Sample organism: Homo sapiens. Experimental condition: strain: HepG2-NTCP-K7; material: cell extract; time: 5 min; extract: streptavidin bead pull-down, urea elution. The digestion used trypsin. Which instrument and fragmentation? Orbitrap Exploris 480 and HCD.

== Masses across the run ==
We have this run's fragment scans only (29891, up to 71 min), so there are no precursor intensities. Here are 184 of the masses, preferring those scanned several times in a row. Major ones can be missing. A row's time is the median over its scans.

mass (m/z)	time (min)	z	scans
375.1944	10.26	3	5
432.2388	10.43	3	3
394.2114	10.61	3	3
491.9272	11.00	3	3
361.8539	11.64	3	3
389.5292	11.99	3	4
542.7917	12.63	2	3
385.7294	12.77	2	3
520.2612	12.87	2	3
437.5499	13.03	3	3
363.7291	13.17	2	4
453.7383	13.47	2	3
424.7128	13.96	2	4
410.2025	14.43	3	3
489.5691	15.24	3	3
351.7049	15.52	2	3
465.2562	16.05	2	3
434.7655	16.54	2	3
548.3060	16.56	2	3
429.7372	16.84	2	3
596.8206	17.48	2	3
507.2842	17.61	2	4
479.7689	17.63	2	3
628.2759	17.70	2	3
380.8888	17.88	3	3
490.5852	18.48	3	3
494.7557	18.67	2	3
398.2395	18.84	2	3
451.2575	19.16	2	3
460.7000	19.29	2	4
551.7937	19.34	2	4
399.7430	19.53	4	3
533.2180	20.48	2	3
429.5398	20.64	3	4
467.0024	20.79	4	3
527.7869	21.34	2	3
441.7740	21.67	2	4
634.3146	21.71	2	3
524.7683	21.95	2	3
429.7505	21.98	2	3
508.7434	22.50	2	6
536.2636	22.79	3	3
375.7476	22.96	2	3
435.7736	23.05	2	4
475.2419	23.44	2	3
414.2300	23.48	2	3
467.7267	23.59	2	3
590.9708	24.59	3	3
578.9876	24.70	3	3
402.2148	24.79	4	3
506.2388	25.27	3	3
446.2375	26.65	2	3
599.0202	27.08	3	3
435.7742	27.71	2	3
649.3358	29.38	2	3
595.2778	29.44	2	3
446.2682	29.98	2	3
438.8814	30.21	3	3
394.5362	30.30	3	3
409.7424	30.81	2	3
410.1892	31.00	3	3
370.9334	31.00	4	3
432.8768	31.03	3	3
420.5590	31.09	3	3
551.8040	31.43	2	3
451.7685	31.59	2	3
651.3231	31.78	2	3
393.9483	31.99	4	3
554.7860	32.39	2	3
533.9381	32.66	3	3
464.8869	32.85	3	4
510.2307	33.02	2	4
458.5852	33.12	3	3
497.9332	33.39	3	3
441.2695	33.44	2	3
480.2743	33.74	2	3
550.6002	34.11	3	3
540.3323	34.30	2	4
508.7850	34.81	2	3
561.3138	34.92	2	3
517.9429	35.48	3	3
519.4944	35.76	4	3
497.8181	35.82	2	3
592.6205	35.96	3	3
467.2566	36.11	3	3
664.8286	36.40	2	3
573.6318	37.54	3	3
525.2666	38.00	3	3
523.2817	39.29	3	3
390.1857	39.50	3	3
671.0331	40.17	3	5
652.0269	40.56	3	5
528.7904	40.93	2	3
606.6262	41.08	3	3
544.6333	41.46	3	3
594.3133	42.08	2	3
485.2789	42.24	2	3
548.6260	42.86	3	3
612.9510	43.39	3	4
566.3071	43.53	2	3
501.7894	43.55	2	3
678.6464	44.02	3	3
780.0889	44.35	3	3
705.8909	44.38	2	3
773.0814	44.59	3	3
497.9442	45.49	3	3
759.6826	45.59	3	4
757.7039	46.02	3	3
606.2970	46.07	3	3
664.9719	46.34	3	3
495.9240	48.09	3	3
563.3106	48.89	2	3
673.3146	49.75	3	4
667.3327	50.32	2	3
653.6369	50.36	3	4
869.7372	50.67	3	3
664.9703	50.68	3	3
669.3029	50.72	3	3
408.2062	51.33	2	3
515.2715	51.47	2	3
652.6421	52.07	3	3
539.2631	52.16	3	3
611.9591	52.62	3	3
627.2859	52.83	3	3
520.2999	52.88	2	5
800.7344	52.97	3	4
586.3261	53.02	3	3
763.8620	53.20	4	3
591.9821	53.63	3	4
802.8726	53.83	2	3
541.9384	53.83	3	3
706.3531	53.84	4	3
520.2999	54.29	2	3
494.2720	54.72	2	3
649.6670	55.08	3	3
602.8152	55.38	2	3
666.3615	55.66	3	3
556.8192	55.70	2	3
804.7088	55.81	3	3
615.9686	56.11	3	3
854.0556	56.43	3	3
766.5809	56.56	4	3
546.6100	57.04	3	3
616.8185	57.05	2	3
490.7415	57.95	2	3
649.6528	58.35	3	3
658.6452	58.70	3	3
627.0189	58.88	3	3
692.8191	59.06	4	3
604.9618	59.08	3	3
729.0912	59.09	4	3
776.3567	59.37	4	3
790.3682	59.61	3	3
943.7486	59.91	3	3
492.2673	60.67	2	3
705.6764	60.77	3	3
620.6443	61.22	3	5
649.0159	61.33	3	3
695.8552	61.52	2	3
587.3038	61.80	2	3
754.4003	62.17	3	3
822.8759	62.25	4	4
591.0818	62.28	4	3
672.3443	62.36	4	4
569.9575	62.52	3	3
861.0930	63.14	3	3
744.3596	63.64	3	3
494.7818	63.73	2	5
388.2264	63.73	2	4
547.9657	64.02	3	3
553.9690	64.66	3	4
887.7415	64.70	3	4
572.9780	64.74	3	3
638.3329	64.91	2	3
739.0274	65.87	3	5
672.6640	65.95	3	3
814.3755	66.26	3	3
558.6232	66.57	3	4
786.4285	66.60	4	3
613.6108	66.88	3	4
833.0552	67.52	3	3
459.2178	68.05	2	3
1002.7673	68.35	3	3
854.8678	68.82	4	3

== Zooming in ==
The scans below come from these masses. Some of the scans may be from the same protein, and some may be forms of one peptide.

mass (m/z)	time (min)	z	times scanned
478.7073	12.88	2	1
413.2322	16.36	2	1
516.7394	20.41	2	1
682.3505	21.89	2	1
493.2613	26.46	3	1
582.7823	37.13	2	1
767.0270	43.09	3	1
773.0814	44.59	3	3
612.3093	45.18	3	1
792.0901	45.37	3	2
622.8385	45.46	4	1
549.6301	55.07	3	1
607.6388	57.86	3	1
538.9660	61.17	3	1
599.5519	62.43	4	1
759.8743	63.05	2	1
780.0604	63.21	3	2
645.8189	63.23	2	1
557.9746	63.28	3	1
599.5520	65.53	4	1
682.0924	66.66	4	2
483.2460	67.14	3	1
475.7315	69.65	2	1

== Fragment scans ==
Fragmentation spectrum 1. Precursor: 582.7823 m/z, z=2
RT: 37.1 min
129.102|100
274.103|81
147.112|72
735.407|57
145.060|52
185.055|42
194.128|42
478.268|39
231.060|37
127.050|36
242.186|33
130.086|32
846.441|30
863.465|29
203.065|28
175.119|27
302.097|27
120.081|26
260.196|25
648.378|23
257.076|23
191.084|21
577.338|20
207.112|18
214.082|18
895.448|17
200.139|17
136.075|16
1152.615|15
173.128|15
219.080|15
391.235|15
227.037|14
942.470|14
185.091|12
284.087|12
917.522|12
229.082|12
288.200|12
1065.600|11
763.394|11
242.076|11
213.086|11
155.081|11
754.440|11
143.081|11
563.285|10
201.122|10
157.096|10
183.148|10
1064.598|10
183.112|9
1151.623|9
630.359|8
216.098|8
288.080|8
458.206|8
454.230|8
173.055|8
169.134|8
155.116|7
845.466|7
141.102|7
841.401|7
Ion assignments: 147.11 y(1), 260.20 y(2), 391.24 y(3), 478.27 y(4), 577.34 y(5), 648.38 y(6), 735.41 y(7), 863.47 y(8), 173.06 b(1), 302.10 b(2), 129.10 y(1)-18, 130.09 y(1)-17, 242.19 y(2)-18, 630.36 y(6)-18, 846.44 y(8)-17, 284.09 b(2)-18, 145.06 a(1), 274.10 a(2)
What it could be:
#1 (cam)-DEQSAVSMLK	0.85
Protein: Spectrin beta chain, non-erythrocytic 1 (SPTBN1, Q01082)

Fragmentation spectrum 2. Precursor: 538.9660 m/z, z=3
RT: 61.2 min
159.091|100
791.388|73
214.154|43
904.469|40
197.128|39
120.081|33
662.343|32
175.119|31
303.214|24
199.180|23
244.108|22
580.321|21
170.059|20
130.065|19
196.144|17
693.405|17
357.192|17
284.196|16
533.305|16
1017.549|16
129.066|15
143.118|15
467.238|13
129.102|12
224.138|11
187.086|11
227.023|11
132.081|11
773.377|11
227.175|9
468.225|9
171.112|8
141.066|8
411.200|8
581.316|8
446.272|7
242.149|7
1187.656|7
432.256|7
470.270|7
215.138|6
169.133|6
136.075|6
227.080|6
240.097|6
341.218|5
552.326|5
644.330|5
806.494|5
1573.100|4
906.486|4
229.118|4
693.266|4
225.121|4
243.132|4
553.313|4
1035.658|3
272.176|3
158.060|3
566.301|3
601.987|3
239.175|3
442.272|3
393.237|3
Ion assignments: 175.12 y(1), 303.21 y(2), 432.26 y(3), 533.31 y(4), 662.34 y(5), 791.39 y(6), 904.47 y(7), 1017.55 y(8), 1187.66 y(10), 242.15 b(2), 644.33 y(5)-18, 773.38 y(6)-18, 224.14 b(2)-18, 225.12 b(2)-17, 411.20 b(3)-17, 467.24 b(4)-18, 468.23 b(4)-17, 580.32 b(5)-18, 581.32 b(5)-17, 693.41 b(6)-18, 806.49 b(7)-18, 214.15 a(2), 143.12 int(GL-28), 171.11 int(GL), 199.18 int(LL-28), 215.14 int(IE-28), 227.18 int(LL), 243.13 int(IE), 244.11 int(WG), 284.20 int(GLL), 357.19 int(LWG), 159.09 imm(W)
What it could be:
#1 QLWGLLIEETEKR	0.99
Protein: Spectrin beta chain, non-erythrocytic 1 (SPTBN1, Q01082)

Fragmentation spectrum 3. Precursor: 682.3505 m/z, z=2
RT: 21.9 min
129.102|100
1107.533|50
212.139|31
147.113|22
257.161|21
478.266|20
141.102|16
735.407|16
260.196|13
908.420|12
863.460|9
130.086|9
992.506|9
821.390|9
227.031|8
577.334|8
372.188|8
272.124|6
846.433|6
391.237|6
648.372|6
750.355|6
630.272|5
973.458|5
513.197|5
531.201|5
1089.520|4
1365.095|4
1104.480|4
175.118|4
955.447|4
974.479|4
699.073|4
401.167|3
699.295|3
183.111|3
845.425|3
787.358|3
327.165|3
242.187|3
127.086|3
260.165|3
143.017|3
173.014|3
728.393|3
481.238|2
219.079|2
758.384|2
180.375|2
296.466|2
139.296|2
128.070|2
Compared with scan 1, the neutral mass is about 199.14 Da heavier. Recurring here: that scan's y(1), y(2), y(3), y(4), y(5), y(6), y(7) and y(8). Shifted by that mass: scan 1's b(1) to 372.19 (b(3) here).
Ion assignments: 147.11 y(1), 260.20 y(2), 391.24 y(3), 478.27 y(4), 577.33 y(5), 648.37 y(6), 735.41 y(7), 863.46 y(8), 992.51 y(9), 1107.53 y(10), 257.16 b(2), 372.19 b(3), 787.36 b(7), 973.46 b(9), 129.10 y(1)-18, 130.09 y(1)-17, 242.19 y(2)-18, 846.43 y(8)-17, 1089.52 y(10)-18, 699.30 b(6)-17, 955.45 b(9)-18, 219.08 int(SM)
What it could be:
#1 (cam)-AKDEQSAVSMLK	0.60
#2 AK(cam)DEQSAVSMLK	0.10
Protein: Spectrin beta chain, non-erythrocytic 1 (SPTBN1, Q01082), if the peptide is right

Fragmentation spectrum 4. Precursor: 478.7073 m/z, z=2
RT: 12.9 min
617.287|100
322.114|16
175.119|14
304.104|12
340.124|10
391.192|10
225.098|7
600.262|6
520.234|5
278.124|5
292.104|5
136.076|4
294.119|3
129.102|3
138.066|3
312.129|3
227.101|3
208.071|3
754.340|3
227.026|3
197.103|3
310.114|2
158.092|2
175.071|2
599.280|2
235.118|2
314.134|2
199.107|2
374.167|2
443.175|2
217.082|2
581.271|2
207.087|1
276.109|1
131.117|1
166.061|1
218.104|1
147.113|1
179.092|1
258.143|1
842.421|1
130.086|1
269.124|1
Ion assignments: 175.12 y(1), 391.19 y(3), 520.23 y(4), 617.29 y(5), 754.34 y(6), 340.12 b(3), 158.09 y(1)-17, 374.17 y(3)-17, 599.28 y(5)-18, 600.26 y(5)-17, 322.11 b(3)-18, 175.07 a(2), 312.13 a(3), 197.10 int(SH-28), 199.11 int(PE-28), 207.09 int(SH-18), 217.08 int(ES), 225.10 int(SH), 227.10 int(PE), 235.12 int(HP), 314.13 int(PES), 443.18 int(PESE)
What it could be:
#1 DSHPESER	0.99
Protein: Spectrin beta chain, non-erythrocytic 1 (SPTBN1, Q01082)

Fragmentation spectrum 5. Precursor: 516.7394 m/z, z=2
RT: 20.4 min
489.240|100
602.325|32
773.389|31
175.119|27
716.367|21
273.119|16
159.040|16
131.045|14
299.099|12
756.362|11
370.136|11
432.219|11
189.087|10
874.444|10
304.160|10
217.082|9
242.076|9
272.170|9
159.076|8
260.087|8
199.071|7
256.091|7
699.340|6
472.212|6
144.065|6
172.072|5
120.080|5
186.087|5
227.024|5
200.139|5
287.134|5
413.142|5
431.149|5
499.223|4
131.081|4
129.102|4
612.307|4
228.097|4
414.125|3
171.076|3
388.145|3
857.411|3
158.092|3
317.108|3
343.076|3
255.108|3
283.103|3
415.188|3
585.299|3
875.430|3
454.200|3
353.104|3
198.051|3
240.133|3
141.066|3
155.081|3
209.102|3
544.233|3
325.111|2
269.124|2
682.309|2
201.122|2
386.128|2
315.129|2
Ion assignments: 175.12 y(1), 304.16 y(2), 432.22 y(3), 489.24 y(4), 602.33 y(5), 716.37 y(6), 773.39 y(7), 874.44 y(8), 159.04 b(1), 260.09 b(2), 317.11 b(3), 431.15 b(4), 544.23 b(5), 158.09 y(1)-17, 287.13 y(2)-17, 415.19 y(3)-17, 472.21 y(4)-17, 585.30 y(5)-17, 699.34 y(6)-17, 756.36 y(7)-17, 857.41 y(8)-17, 242.08 b(2)-18, 299.10 b(3)-18, 413.14 b(4)-18, 414.13 b(4)-17, 131.05 a(1), 131.08 int(TG-28), 141.07 int(TG-18), 159.08 int(TG), 172.07 int(GN), 186.09 int(GQ), 255.11 int(TGN-18), 273.12 int(TGN), 315.13 int(GQE)
What it could be:
#1 (carb)-DTGNIGQER	0.90
Protein: Spectrin beta chain, non-erythrocytic 1 (SPTBN1, Q01082)

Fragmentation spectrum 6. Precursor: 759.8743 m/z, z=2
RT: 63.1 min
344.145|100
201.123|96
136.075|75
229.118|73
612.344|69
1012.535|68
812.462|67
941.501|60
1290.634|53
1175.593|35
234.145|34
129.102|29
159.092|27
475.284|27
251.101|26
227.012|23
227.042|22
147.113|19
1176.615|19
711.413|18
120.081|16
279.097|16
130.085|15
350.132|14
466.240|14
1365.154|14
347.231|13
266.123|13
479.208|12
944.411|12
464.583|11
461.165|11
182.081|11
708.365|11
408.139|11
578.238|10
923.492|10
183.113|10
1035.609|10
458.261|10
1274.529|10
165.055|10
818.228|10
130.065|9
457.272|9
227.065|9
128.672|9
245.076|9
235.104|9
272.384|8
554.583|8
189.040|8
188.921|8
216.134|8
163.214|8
Ion assignments: 147.11 y(1), 234.15 y(2), 347.23 y(3), 475.28 y(4), 612.34 y(5), 711.41 y(6), 812.46 y(7), 941.50 y(8), 1012.54 y(9), 1175.59 y(10), 1290.63 y(11), 229.12 b(2), 344.15 b(3), 578.24 b(5), 129.10 y(1)-18, 130.09 y(1)-17, 216.13 y(2)-18, 457.27 y(4)-18, 458.26 y(4)-17, 923.49 y(8)-18, 201.12 a(2), 227.07 int(ED-18), 245.08 int(ED), 251.10 int(DY-28), 266.12 int(HQ), 279.10 int(DY), 350.13 int(DYA), 408.14 int(EDY), 466.24 int(TVHQ), 136.08 imm(Y)
What it could be:
#1 VEDYAETVHQLSK	0.99
Protein: Spectrin beta chain, non-erythrocytic 1 (SPTBN1, Q01082)

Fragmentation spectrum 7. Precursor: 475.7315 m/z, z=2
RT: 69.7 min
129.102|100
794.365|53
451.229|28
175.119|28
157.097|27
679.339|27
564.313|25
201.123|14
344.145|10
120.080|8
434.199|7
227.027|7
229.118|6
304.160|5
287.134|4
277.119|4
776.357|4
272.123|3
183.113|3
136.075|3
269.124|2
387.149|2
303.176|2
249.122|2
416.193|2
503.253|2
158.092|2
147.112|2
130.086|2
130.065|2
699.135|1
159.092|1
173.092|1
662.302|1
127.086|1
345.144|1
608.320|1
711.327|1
Ion assignments: 175.12 y(1), 304.16 y(2), 451.23 y(3), 564.31 y(4), 679.34 y(5), 794.37 y(6), 157.10 b(1), 272.12 b(2), 387.15 b(3), 158.09 y(1)-17, 287.13 y(2)-17, 434.20 y(3)-17, 129.10 a(1), 201.12 int(DI-28), 229.12 int(DI), 249.12 int(FE-28), 277.12 int(FE), 344.15 int(DDI), 120.08 imm(F)
What it could be:
#1 (carb)-IDDIFER	0.85
Protein: Spectrin beta chain, non-erythrocytic 1 (SPTBN1, Q01082)

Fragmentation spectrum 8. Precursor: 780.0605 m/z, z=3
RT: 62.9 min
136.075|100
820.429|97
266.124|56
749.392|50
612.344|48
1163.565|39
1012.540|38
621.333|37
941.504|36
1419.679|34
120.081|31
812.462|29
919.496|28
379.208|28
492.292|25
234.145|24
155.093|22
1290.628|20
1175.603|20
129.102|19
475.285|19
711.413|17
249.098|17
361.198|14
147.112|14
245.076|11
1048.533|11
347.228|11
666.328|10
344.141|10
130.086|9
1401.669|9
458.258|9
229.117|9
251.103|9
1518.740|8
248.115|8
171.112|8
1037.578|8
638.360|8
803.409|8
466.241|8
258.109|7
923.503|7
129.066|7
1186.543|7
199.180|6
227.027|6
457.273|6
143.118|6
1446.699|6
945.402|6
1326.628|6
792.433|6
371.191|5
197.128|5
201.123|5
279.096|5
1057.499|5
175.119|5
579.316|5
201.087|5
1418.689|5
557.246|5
Relative to scan 6, this peptide measures about 819.43 Da heavier. Recurring here: that scan's y(4), y(5), y(6), y(7), y(8), y(9), y(10) and y(11). Shifted by that mass: that scan's b(2) to 1048.53 (b(9) here), b(3) to 1163.57 (b(10) here).
Ion assignments: 147.11 y(1), 234.15 y(2), 347.23 y(3), 475.29 y(4), 612.34 y(5), 711.41 y(6), 812.46 y(7), 941.50 y(8), 1012.54 y(9), 1175.60 y(10), 1290.63 y(11), 1419.68 y(12), 1518.74 y(13), 266.12 b(2), 379.21 b(3), 492.29 b(4), 621.33 b(5), 749.39 b(6), 820.43 b(7), 919.50 b(8), 1048.53 b(9), 1163.57 b(10), 1326.63 b(11), 129.10 y(1)-18, 130.09 y(1)-17, 457.27 y(4)-18, 458.26 y(4)-17, 1401.67 y(12)-18, 248.12 b(2)-18, 249.10 b(2)-17, 361.20 b(3)-18, 803.41 b(7)-17, 792.43 a(7), 143.12 int(AV-28), 171.11 int(AV), 201.09 int(AE), 201.12 int(TV), 229.12 int(VE), 245.08 int(ED), 251.10 int(DY-28), 258.11 int(EQ), 279.10 int(DY), 371.19 int(LEQ), 466.24 int(TVHQ), 136.08 imm(Y)
What it could be:
#1 HQILEQAVEDYAETVHQLSK	0.99
Protein: Spectrin beta chain, non-erythrocytic 1 (SPTBN1, Q01082)

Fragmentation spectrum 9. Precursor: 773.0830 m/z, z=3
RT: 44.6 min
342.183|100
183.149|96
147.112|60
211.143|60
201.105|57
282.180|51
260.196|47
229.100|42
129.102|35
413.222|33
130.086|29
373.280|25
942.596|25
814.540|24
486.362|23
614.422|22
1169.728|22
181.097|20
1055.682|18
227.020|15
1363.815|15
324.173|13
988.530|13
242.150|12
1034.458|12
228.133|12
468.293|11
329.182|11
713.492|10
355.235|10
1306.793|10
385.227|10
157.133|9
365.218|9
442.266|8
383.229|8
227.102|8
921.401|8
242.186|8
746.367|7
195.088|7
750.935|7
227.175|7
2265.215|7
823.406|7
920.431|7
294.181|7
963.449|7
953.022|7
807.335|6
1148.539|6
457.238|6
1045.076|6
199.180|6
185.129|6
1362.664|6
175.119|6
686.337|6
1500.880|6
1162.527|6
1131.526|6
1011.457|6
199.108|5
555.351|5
Ion assignments: 147.11 y(1), 260.20 y(2), 373.28 y(3), 486.36 y(4), 614.42 y(5), 713.49 y(6), 814.54 y(7), 942.60 y(8), 1055.68 y(9), 1169.73 y(10), 1306.79 y(11), 1363.82 y(12), 1500.88 y(13), 750.94 y(13)^2, 953.02 y(17)^2, 988.53 y(18)^2, 1045.08 y(19)^2, 229.10 b(2), 342.18 b(3), 413.22 b(4), 1011.46 b(10), 129.10 y(1)-18, 130.09 y(1)-17, 242.19 y(2)-18, 324.17 b(3)-18, 201.11 a(2), 385.23 a(4), 157.13 int(LA-28), 183.15 int(PL-28), 185.13 int(LA), 195.09 int(HG), 199.18 int(LL-28), 211.14 int(PL), 227.18 int(LL), 228.13 int(NL), 242.15 int(LQ), 282.18 int(PLA), 329.18 int(QTV), 355.24 int(QLL), 383.23 int(PLAT), 442.27 int(LQTV), 457.24 int(NLQT)
What it could be:
#1 MPLATSTDHGHNLQTVQLLIK	0.99
Protein: Spectrin beta chain, non-erythrocytic 1 (SPTBN1, Q01082)

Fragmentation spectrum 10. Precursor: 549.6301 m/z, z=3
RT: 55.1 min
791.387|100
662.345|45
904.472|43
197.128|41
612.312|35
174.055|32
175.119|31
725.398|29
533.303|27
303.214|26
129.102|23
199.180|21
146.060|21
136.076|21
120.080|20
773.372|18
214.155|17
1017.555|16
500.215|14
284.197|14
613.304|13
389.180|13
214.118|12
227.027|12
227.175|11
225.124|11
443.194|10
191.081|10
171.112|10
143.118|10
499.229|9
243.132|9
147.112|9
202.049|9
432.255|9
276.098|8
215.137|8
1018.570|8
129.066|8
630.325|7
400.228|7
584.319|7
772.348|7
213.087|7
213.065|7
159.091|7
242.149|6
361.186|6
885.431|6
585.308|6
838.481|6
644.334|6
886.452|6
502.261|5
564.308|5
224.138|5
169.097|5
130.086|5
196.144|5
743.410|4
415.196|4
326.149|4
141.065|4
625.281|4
Against scan 2, the neutral mass is about 31.99 Da heavier. Shared peaks include that scan's y(1), y(2), y(3), y(4), y(5), y(6), y(7) and y(8).
Ion assignments: 175.12 y(1), 303.21 y(2), 432.26 y(3), 533.30 y(4), 662.35 y(5), 791.39 y(6), 904.47 y(7), 1017.56 y(8), 242.15 b(2), 630.33 b(5), 743.41 b(6), 644.33 y(5)-18, 773.37 y(6)-18, 224.14 b(2)-18, 225.12 b(2)-17, 443.19 b(3)-17, 499.23 b(4)-18, 500.22 b(4)-17, 612.31 b(5)-18, 725.40 b(6)-18, 838.48 b(7)-18, 214.16 a(2), 143.12 int(GL-28), 171.11 int(GL), 199.18 int(LL-28), 215.14 int(IE-28), 227.18 int(LL), 243.13 int(IE), 276.10 int(W(diox)G), 284.20 int(GLL), 389.18 int(LW(diox)G), 502.26 int(LW(diox)GL), 159.09 imm(W)
What it could be:
#1 QLW(diox)GLLIEETEKR	0.90
Protein: Spectrin beta chain, non-erythrocytic 1 (SPTBN1, Q01082)

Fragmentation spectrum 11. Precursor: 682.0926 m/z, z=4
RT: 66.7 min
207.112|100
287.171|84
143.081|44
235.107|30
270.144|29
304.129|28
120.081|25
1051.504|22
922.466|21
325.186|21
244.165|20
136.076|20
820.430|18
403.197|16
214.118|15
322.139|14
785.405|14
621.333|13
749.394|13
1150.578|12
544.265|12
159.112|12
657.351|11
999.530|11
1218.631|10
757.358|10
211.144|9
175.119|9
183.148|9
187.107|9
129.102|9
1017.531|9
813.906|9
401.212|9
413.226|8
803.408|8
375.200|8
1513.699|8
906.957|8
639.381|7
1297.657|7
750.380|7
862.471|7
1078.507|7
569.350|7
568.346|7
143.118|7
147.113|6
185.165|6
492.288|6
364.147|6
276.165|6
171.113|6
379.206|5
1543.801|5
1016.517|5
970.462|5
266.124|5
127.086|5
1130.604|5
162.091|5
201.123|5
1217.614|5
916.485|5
Ion assignments: 175.12 y(1), 862.47 y(7), 999.53 y(8), 266.12 b(2), 379.21 b(3), 492.29 b(4), 621.33 b(5), 749.39 b(6), 375.20 b(6)^2, 820.43 b(7), 803.41 b(7)-17, 136.08 imm(Y)
What it could be:
#1 HQILEQAVEDYAETVHQLSK(carb)TSR	0.35
Protein: Spectrin beta chain, non-erythrocytic 1 (SPTBN1, Q01082), if the peptide is right

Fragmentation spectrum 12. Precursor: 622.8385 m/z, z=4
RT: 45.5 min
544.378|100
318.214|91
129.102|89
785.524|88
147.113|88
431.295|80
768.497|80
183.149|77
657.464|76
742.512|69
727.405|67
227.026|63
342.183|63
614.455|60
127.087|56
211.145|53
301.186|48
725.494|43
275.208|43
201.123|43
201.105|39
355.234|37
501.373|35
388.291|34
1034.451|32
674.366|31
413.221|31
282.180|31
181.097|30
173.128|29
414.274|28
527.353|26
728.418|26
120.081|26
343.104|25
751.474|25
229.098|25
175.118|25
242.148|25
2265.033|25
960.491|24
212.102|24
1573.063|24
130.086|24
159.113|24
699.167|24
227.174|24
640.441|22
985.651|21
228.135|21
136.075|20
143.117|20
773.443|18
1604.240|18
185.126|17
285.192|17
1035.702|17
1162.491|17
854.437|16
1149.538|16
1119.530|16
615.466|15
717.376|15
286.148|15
Ion assignments: 147.11 y(1), 318.21 y(2), 431.30 y(3), 544.38 y(4), 657.46 y(5), 785.52 y(6), 985.65 y(8), 229.10 b(2), 342.18 b(3), 413.22 b(4), 129.10 y(1)-18, 130.09 y(1)-17, 301.19 y(2)-17, 414.27 y(3)-17, 527.35 y(4)-17, 640.44 y(5)-17, 768.50 y(6)-17, 201.11 a(2), 282.18 int(PLA), 355.23 int(QLL)
What it could be:
#1 MPLATSTDHGHNLQTVQLLIK(carb)K	0.40
Protein: Spectrin beta chain, non-erythrocytic 1 (SPTBN1, Q01082), if the peptide is right

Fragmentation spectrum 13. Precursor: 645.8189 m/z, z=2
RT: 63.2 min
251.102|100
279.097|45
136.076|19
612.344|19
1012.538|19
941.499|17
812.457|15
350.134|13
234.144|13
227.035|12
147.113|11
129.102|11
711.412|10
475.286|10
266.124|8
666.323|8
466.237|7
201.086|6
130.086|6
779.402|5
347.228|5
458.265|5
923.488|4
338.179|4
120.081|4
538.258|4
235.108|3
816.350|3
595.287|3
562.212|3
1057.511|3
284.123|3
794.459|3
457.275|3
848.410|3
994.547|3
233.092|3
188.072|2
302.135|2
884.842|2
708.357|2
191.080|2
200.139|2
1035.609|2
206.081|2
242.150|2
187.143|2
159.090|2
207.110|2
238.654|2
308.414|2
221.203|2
Against scan 6, this peptide measures about 228.11 Da lighter. Recurring here: scan 6's y(2), y(3), y(4), y(5), y(6), y(7), y(8) and y(9). Shifted by that mass: scan 6's b(5) to 350.13 (b(3) here).
Ion assignments: 147.11 y(1), 234.14 y(2), 347.23 y(3), 475.29 y(4), 612.34 y(5), 711.41 y(6), 812.46 y(7), 941.50 y(8), 1012.54 y(9), 279.10 b(2), 350.13 b(3), 816.35 b(7), 129.10 y(1)-18, 130.09 y(1)-17, 457.28 y(4)-18, 923.49 y(8)-18, 562.21 b(5)-18, 251.10 a(2), 201.09 int(AE), 207.11 int(YA-28), 235.11 int(YA), 242.15 int(QL), 266.12 int(HQ), 284.12 int(AET-18), 302.14 int(AET), 338.18 int(TVH), 466.24 int(TVHQ), 136.08 imm(Y)
What it could be:
#1 DYAETVHQLSK	0.99
Protein: Spectrin beta chain, non-erythrocytic 1 (SPTBN1, Q01082)

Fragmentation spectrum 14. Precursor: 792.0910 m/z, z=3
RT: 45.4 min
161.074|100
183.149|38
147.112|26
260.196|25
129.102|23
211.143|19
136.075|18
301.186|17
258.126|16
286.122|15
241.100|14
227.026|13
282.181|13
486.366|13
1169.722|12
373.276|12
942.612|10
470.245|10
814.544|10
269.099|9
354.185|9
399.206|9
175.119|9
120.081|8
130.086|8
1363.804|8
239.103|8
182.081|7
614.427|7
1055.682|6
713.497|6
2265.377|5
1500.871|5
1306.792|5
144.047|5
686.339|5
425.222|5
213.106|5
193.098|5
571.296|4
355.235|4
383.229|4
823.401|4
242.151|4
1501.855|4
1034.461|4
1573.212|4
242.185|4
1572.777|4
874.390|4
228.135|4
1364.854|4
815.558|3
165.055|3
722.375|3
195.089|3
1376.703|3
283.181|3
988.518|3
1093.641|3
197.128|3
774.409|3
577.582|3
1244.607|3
Against scan 9, the neutral mass is about 57.02 Da heavier. The peaks in common include that scan's y(7), y(8), y(9), y(10), y(11), y(12), y(13) and y(18)^2. Moved by the same mass: that scan's b(2) to 286.12, b(3) to 399.21, b(4) to 470.25.
Ion assignments: 147.11 y(1), 260.20 y(2), 373.28 y(3), 486.37 y(4), 614.43 y(5), 713.50 y(6), 814.54 y(7), 942.61 y(8), 1055.68 y(9), 1169.72 y(10), 1306.79 y(11), 1363.80 y(12), 1500.87 y(13), 988.52 y(18)^2, 286.12 b(2), 399.21 b(3), 470.25 b(4), 571.30 b(5), 874.39 b(8), 129.10 y(1)-18, 130.09 y(1)-17, 242.19 y(2)-18, 161.07 a(1), 258.13 a(2), 183.15 int(PL-28), 195.09 int(HG), 211.14 int(PL), 228.14 int(NL), 242.15 int(LQ), 282.18 int(PLA), 355.24 int(QLL), 383.23 int(PLAT)
What it could be:
#1 (cam)-MPLATSTDHGHNLQTVQLLIK	0.70
Protein: Spectrin beta chain, non-erythrocytic 1 (SPTBN1, Q01082), if the peptide is right

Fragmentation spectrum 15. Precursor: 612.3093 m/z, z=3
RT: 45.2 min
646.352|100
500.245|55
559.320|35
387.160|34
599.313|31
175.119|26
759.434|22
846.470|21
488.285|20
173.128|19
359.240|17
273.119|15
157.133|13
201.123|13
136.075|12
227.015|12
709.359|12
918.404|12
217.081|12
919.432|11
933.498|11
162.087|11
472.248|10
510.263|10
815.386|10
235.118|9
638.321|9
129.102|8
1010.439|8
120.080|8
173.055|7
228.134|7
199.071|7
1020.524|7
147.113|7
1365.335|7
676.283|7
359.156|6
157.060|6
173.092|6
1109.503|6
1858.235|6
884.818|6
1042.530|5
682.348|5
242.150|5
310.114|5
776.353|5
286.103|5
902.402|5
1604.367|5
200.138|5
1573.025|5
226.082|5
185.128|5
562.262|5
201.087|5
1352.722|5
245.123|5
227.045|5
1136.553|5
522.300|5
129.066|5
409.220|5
Ion assignments: 175.12 y(1), 359.24 y(3), 488.29 y(4), 559.32 y(5), 646.35 y(6), 759.43 y(7), 846.47 y(8), 933.50 y(9), 1020.52 y(10), 273.12 b(2), 387.16 b(3), 500.25 b(4), 599.31 b(5), 815.39 b(7), 682.35 b(6)-18, 245.12 a(2), 472.25 a(4), 157.13 int(AI-28), 173.09 int(AE-28), 173.13 int(VT-28), 185.13 int(AI), 199.07 int(TD-18), 200.14 int(NI-28), 201.09 int(AE), 201.12 int(VT), 217.08 int(TD), 228.13 int(NI), 359.16 int(SAEA)
What it could be:
#1 (cam)-SQNIVTDSSSLSAEAIR	0.75
Protein: Spectrin beta chain, non-erythrocytic 1 (SPTBN1, Q01082), if the peptide is right

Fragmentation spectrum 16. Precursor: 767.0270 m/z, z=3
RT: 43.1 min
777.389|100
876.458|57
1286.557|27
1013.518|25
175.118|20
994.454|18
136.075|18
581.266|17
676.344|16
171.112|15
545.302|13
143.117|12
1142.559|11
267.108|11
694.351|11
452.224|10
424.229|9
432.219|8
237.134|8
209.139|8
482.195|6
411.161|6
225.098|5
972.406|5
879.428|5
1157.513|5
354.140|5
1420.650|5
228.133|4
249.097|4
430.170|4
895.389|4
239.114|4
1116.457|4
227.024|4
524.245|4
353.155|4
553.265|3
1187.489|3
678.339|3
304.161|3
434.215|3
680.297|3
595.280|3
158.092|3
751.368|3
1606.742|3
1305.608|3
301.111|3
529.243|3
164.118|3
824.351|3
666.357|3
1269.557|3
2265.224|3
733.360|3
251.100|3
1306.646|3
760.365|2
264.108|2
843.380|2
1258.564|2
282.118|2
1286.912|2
Ion assignments: 175.12 y(1), 304.16 y(2), 432.22 y(3), 545.30 y(4), 676.34 y(5), 777.39 y(6), 876.46 y(7), 1013.52 y(8), 1142.56 y(9), 1420.65 y(11), 171.11 b(2), 228.13 b(3), 452.22 b(5), 581.27 b(6), 694.35 b(7), 751.37 b(8), 879.43 b(9), 994.45 b(10), 1157.51 b(11), 1286.56 b(12), 158.09 y(1)-17, 760.37 y(6)-17, 434.22 b(5)-18, 733.36 b(8)-18, 143.12 a(2), 424.23 a(5), 666.36 a(7), 1258.56 a(12), 209.14 int(HV-28), 225.10 int(SH), 237.13 int(HV), 239.11 int(HE-28), 249.10 int(HE-18), 264.11 int(GSH-18), 267.11 int(HE), 282.12 int(GSH), 301.11 int(GQD), 353.16 int(AGSH), 354.14 int(SHE), 411.16 int(GSHE), 430.17 int(YEH), 529.24 int(YEHV), 136.08 imm(Y)
What it could be:
#1 VAGSHELGQDYEHVTMLQER	0.99
Protein: Spectrin beta chain, non-erythrocytic 1 (SPTBN1, Q01082)

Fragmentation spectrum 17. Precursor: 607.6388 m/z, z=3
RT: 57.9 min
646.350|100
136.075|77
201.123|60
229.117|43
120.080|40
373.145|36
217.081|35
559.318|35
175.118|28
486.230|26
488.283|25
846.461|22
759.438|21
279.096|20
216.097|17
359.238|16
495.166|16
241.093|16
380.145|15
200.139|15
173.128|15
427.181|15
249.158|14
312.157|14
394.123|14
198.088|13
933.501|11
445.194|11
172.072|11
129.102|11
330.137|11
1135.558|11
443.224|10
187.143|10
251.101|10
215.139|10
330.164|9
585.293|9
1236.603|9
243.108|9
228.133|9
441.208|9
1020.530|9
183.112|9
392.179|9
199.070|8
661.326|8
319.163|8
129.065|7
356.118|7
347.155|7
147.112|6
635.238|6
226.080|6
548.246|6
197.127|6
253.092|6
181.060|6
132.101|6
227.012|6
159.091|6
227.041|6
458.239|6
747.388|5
Ion assignments: 175.12 y(1), 359.24 y(3), 488.28 y(4), 559.32 y(5), 646.35 y(6), 759.44 y(7), 846.46 y(8), 933.50 y(9), 1020.53 y(10), 1135.56 y(11), 1236.60 y(12), 373.15 b(3), 486.23 b(4), 585.29 b(5), 241.09 b(2)-18, 356.12 b(3)-17
What it could be:
#1 (carb)-SQNIVTDSSSLSAEAIR	0.50
Protein: Spectrin beta chain, non-erythrocytic 1 (SPTBN1, Q01082), if the peptide is right

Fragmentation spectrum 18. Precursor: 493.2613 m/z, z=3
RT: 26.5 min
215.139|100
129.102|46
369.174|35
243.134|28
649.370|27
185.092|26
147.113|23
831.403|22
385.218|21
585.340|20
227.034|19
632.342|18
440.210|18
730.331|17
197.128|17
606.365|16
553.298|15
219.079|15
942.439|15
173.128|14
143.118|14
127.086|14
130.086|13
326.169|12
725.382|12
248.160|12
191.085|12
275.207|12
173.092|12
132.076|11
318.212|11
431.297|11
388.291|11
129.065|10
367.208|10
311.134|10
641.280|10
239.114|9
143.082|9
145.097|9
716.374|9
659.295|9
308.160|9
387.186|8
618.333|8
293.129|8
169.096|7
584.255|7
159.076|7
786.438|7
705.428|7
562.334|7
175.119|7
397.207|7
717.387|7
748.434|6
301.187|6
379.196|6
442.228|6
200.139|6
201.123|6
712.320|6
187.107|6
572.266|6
Ion assignments: 147.11 y(1), 318.21 y(2), 431.30 y(3), 562.33 y(4), 649.37 y(5), 748.43 y(6), 200.14 b(2), 572.27 b(5), 659.30 b(6), 730.33 b(7), 129.10 y(1)-18, 130.09 y(1)-17, 301.19 y(2)-17, 632.34 y(5)-17, 641.28 b(6)-18, 712.32 b(7)-18
What it could be:
#1 AKDEQSAVSMLK(carb)K	0.90
Protein: Spectrin beta chain, non-erythrocytic 1 (SPTBN1, Q01082)

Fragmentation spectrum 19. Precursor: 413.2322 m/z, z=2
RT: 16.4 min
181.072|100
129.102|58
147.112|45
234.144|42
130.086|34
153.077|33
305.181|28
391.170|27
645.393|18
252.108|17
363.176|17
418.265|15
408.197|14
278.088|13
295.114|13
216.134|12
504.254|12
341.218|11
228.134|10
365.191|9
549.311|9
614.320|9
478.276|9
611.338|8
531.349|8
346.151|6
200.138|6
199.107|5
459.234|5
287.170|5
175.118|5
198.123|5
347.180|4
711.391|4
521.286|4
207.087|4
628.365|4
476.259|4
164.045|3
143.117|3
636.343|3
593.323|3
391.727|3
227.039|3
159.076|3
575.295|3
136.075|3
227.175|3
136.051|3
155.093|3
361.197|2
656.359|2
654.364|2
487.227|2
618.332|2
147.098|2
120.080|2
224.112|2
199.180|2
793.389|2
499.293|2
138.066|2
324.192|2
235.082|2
Ion assignments: 147.11 y(1), 234.14 y(2), 305.18 y(3), 418.27 y(4), 531.35 y(5), 645.39 y(6), 181.07 b(1), 295.11 b(2), 408.20 b(3), 521.29 b(4), 129.10 y(1)-18, 130.09 y(1)-17, 216.13 y(2)-18, 287.17 y(3)-18, 628.37 y(6)-17, 278.09 b(2)-17, 391.17 b(3)-17, 504.25 b(4)-17, 575.30 b(5)-17, 153.08 a(1), 159.08 int(AS), 199.18 int(LL-28), 200.14 int(NL-28), 227.18 int(LL), 228.13 int(NL), 341.22 int(NLL)
What it could be:
#1 (carb)-HNLLASK	0.90
Protein: Spectrin beta chain, non-erythrocytic 1 (SPTBN1, Q01082)

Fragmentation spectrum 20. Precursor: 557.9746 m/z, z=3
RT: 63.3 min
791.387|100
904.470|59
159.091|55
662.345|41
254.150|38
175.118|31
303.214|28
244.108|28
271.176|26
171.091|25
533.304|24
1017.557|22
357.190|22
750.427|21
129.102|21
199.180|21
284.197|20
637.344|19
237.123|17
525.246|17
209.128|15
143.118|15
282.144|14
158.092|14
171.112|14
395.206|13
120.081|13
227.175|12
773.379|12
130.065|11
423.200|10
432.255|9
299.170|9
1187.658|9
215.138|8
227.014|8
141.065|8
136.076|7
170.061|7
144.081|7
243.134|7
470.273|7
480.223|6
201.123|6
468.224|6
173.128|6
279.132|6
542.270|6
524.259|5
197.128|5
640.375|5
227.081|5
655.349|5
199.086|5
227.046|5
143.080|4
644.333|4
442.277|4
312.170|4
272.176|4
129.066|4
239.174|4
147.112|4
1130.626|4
Ion assignments: 175.12 y(1), 303.21 y(2), 432.26 y(3), 533.30 y(4), 662.35 y(5), 791.39 y(6), 904.47 y(7), 1017.56 y(8), 1187.66 y(10), 299.17 b(2), 542.27 b(4), 655.35 b(5), 644.33 y(5)-18, 773.38 y(6)-18, 282.14 b(2)-17, 468.22 b(3)-17, 524.26 b(4)-18, 525.25 b(4)-17, 637.34 b(5)-18, 750.43 b(6)-18, 158.09 a(1), 271.18 a(2), 143.12 int(GL-28), 171.11 int(GL), 199.18 int(LL-28), 215.14 int(IE-28), 227.18 int(LL), 243.13 int(IE), 244.11 int(WG), 284.20 int(GLL), 357.19 int(LWG), 470.27 int(LWGL), 159.09 imm(W)
What it could be:
#1 (cam)-QLWGLLIEETEKR	0.25
Protein: Spectrin beta chain, non-erythrocytic 1 (SPTBN1, Q01082), if the peptide is right

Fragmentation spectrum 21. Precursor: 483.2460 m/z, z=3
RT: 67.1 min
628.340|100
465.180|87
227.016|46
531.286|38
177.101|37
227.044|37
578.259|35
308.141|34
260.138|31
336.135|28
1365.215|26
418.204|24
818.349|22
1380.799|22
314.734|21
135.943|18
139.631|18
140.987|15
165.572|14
Ion assignments: 418.20 y(3), 531.29 y(4), 628.34 y(5), 336.14 b(2), 465.18 b(3), 578.26 b(4), 177.10 a(1), 308.14 a(2)
What it could be:
#1 (cam)-FMELLEPLNER	0.75
Protein: Spectrin beta chain, non-erythrocytic 1 (SPTBN1, Q01082), if the peptide is right

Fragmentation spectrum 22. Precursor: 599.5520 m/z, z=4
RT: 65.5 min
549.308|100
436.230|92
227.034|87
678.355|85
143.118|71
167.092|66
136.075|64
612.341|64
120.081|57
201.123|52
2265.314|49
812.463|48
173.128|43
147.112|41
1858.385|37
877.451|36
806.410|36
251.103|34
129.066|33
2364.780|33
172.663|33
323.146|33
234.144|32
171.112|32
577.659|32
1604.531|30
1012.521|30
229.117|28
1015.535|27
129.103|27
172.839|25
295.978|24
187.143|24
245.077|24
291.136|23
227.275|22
Against scan 8, this peptide measures about 57.02 Da heavier. The peaks in common include that scan's y(1), y(2), y(5) and y(7). Shifted by that mass: that scan's b(2) to 323.15, b(3) to 436.23, b(4) to 549.31, b(5) to 678.36, b(6) to 806.41.
Ion assignments: 147.11 y(1), 234.14 y(2), 612.34 y(5), 812.46 y(7), 323.15 b(2), 436.23 b(3), 549.31 b(4), 678.36 b(5), 806.41 b(6), 877.45 b(7), 129.10 y(1)-18, 167.09 a(1), 143.12 int(AV-28), 171.11 int(AV), 173.13 int(TV-28), 201.12 int(TV), 229.12 int(VE), 245.08 int(ED), 136.08 imm(Y)
What it could be:
#1 (cam)-HQILEQAVEDYAETVHQLSK	0.70
#2 H(cam)QILEQAVEDYAETVHQLSK	0.05
Protein: Spectrin beta chain, non-erythrocytic 1 (SPTBN1, Q01082), if the peptide is right

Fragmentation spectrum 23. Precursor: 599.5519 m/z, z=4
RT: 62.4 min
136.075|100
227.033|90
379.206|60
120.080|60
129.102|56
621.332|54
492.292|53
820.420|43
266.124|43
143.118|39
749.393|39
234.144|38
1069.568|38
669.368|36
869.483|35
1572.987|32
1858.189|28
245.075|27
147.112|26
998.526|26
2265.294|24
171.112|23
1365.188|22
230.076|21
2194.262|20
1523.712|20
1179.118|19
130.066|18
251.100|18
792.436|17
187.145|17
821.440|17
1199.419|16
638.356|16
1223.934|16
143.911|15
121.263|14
Relative to scan 8, the neutral mass is about 57.02 Da heavier. Shared peaks include scan 8's b(2), b(3), b(4), b(5), b(6), b(7), y(1) and y(2). Shifted by that mass: that scan's y(5) to 669.37, y(7) to 869.48, y(8) to 998.53, y(9) to 1069.57.
Ion assignments: 147.11 y(1), 234.14 y(2), 669.37 y(5), 869.48 y(7), 998.53 y(8), 1069.57 y(9), 266.12 b(2), 379.21 b(3), 492.29 b(4), 621.33 b(5), 749.39 b(6), 820.42 b(7), 129.10 y(1)-18, 792.44 a(7), 143.12 int(AV-28), 171.11 int(AV), 245.08 int(ED), 136.08 imm(Y)
What it could be:
#1 HQILEQAVEDYAETVH(cam)QLSK	0.70
Protein: Spectrin beta chain, non-erythrocytic 1 (SPTBN1, Q01082), if the peptide is right

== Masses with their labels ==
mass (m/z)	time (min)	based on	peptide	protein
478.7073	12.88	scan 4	DSHPESER	SPTBN1
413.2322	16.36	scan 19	(carb)-HNLLASK	SPTBN1
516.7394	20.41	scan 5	(carb)-DTGNIGQER	SPTBN1
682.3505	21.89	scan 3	(cam)-AKDEQSAVSMLK (uncertain)	SPTBN1, if the peptide is right
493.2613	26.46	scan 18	AKDEQSAVSMLK(carb)K	SPTBN1
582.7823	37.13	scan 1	(cam)-DEQSAVSMLK	SPTBN1
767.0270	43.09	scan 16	VAGSHELGQDYEHVTMLQER	SPTBN1
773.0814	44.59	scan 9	MPLATSTDHGHNLQTVQLLIK	SPTBN1
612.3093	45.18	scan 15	(cam)-SQNIVTDSSSLSAEAIR (uncertain)	SPTBN1, if the peptide is right
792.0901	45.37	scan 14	(cam)-MPLATSTDHGHNLQTVQLLIK (uncertain)	SPTBN1, if the peptide is right
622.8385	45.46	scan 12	MPLATSTDHGHNLQTVQLLIK(carb)K (only a guess)	SPTBN1, if the peptide is right
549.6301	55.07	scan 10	QLW(diox)GLLIEETEKR	SPTBN1
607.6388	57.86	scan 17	(carb)-SQNIVTDSSSLSAEAIR (uncertain)	SPTBN1, if the peptide is right
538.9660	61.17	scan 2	QLWGLLIEETEKR	SPTBN1
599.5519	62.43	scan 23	HQILEQAVEDYAETVH(cam)QLSK (uncertain)	SPTBN1, if the peptide is right
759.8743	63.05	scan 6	VEDYAETVHQLSK	SPTBN1
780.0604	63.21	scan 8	HQILEQAVEDYAETVHQLSK	SPTBN1
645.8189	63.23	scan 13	DYAETVHQLSK	SPTBN1
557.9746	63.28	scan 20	(cam)-QLWGLLIEETEKR (only a guess)	SPTBN1, if the peptide is right
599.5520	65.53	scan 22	(cam)-HQILEQAVEDYAETVHQLSK (uncertain)	SPTBN1, if the peptide is right
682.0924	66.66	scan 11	HQILEQAVEDYAETVHQLSK(carb)TSR (only a guess)	SPTBN1, if the peptide is right
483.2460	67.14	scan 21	(cam)-FMELLEPLNER (uncertain)	SPTBN1, if the peptide is right
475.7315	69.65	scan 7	(carb)-IDDIFER	SPTBN1

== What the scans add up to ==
- Scans 1, 2, 4, 5, 6, 7, 8, 9, 10, 13, 16, 18 and 19: 12 peptides of Spectrin beta chain, non-erythrocytic 1 (SPTBN1, Q01082). These scans cover residues 1479-1485, 1505-1525, 1541-1547, 1572-1584, 1621-1653, 1661-1668, 1720-1739 and 1746-1754 of its 2364 residues. Scans 3, 11, 12, 14, 15, 17, 20, 21, 22 and 23 may belong here too.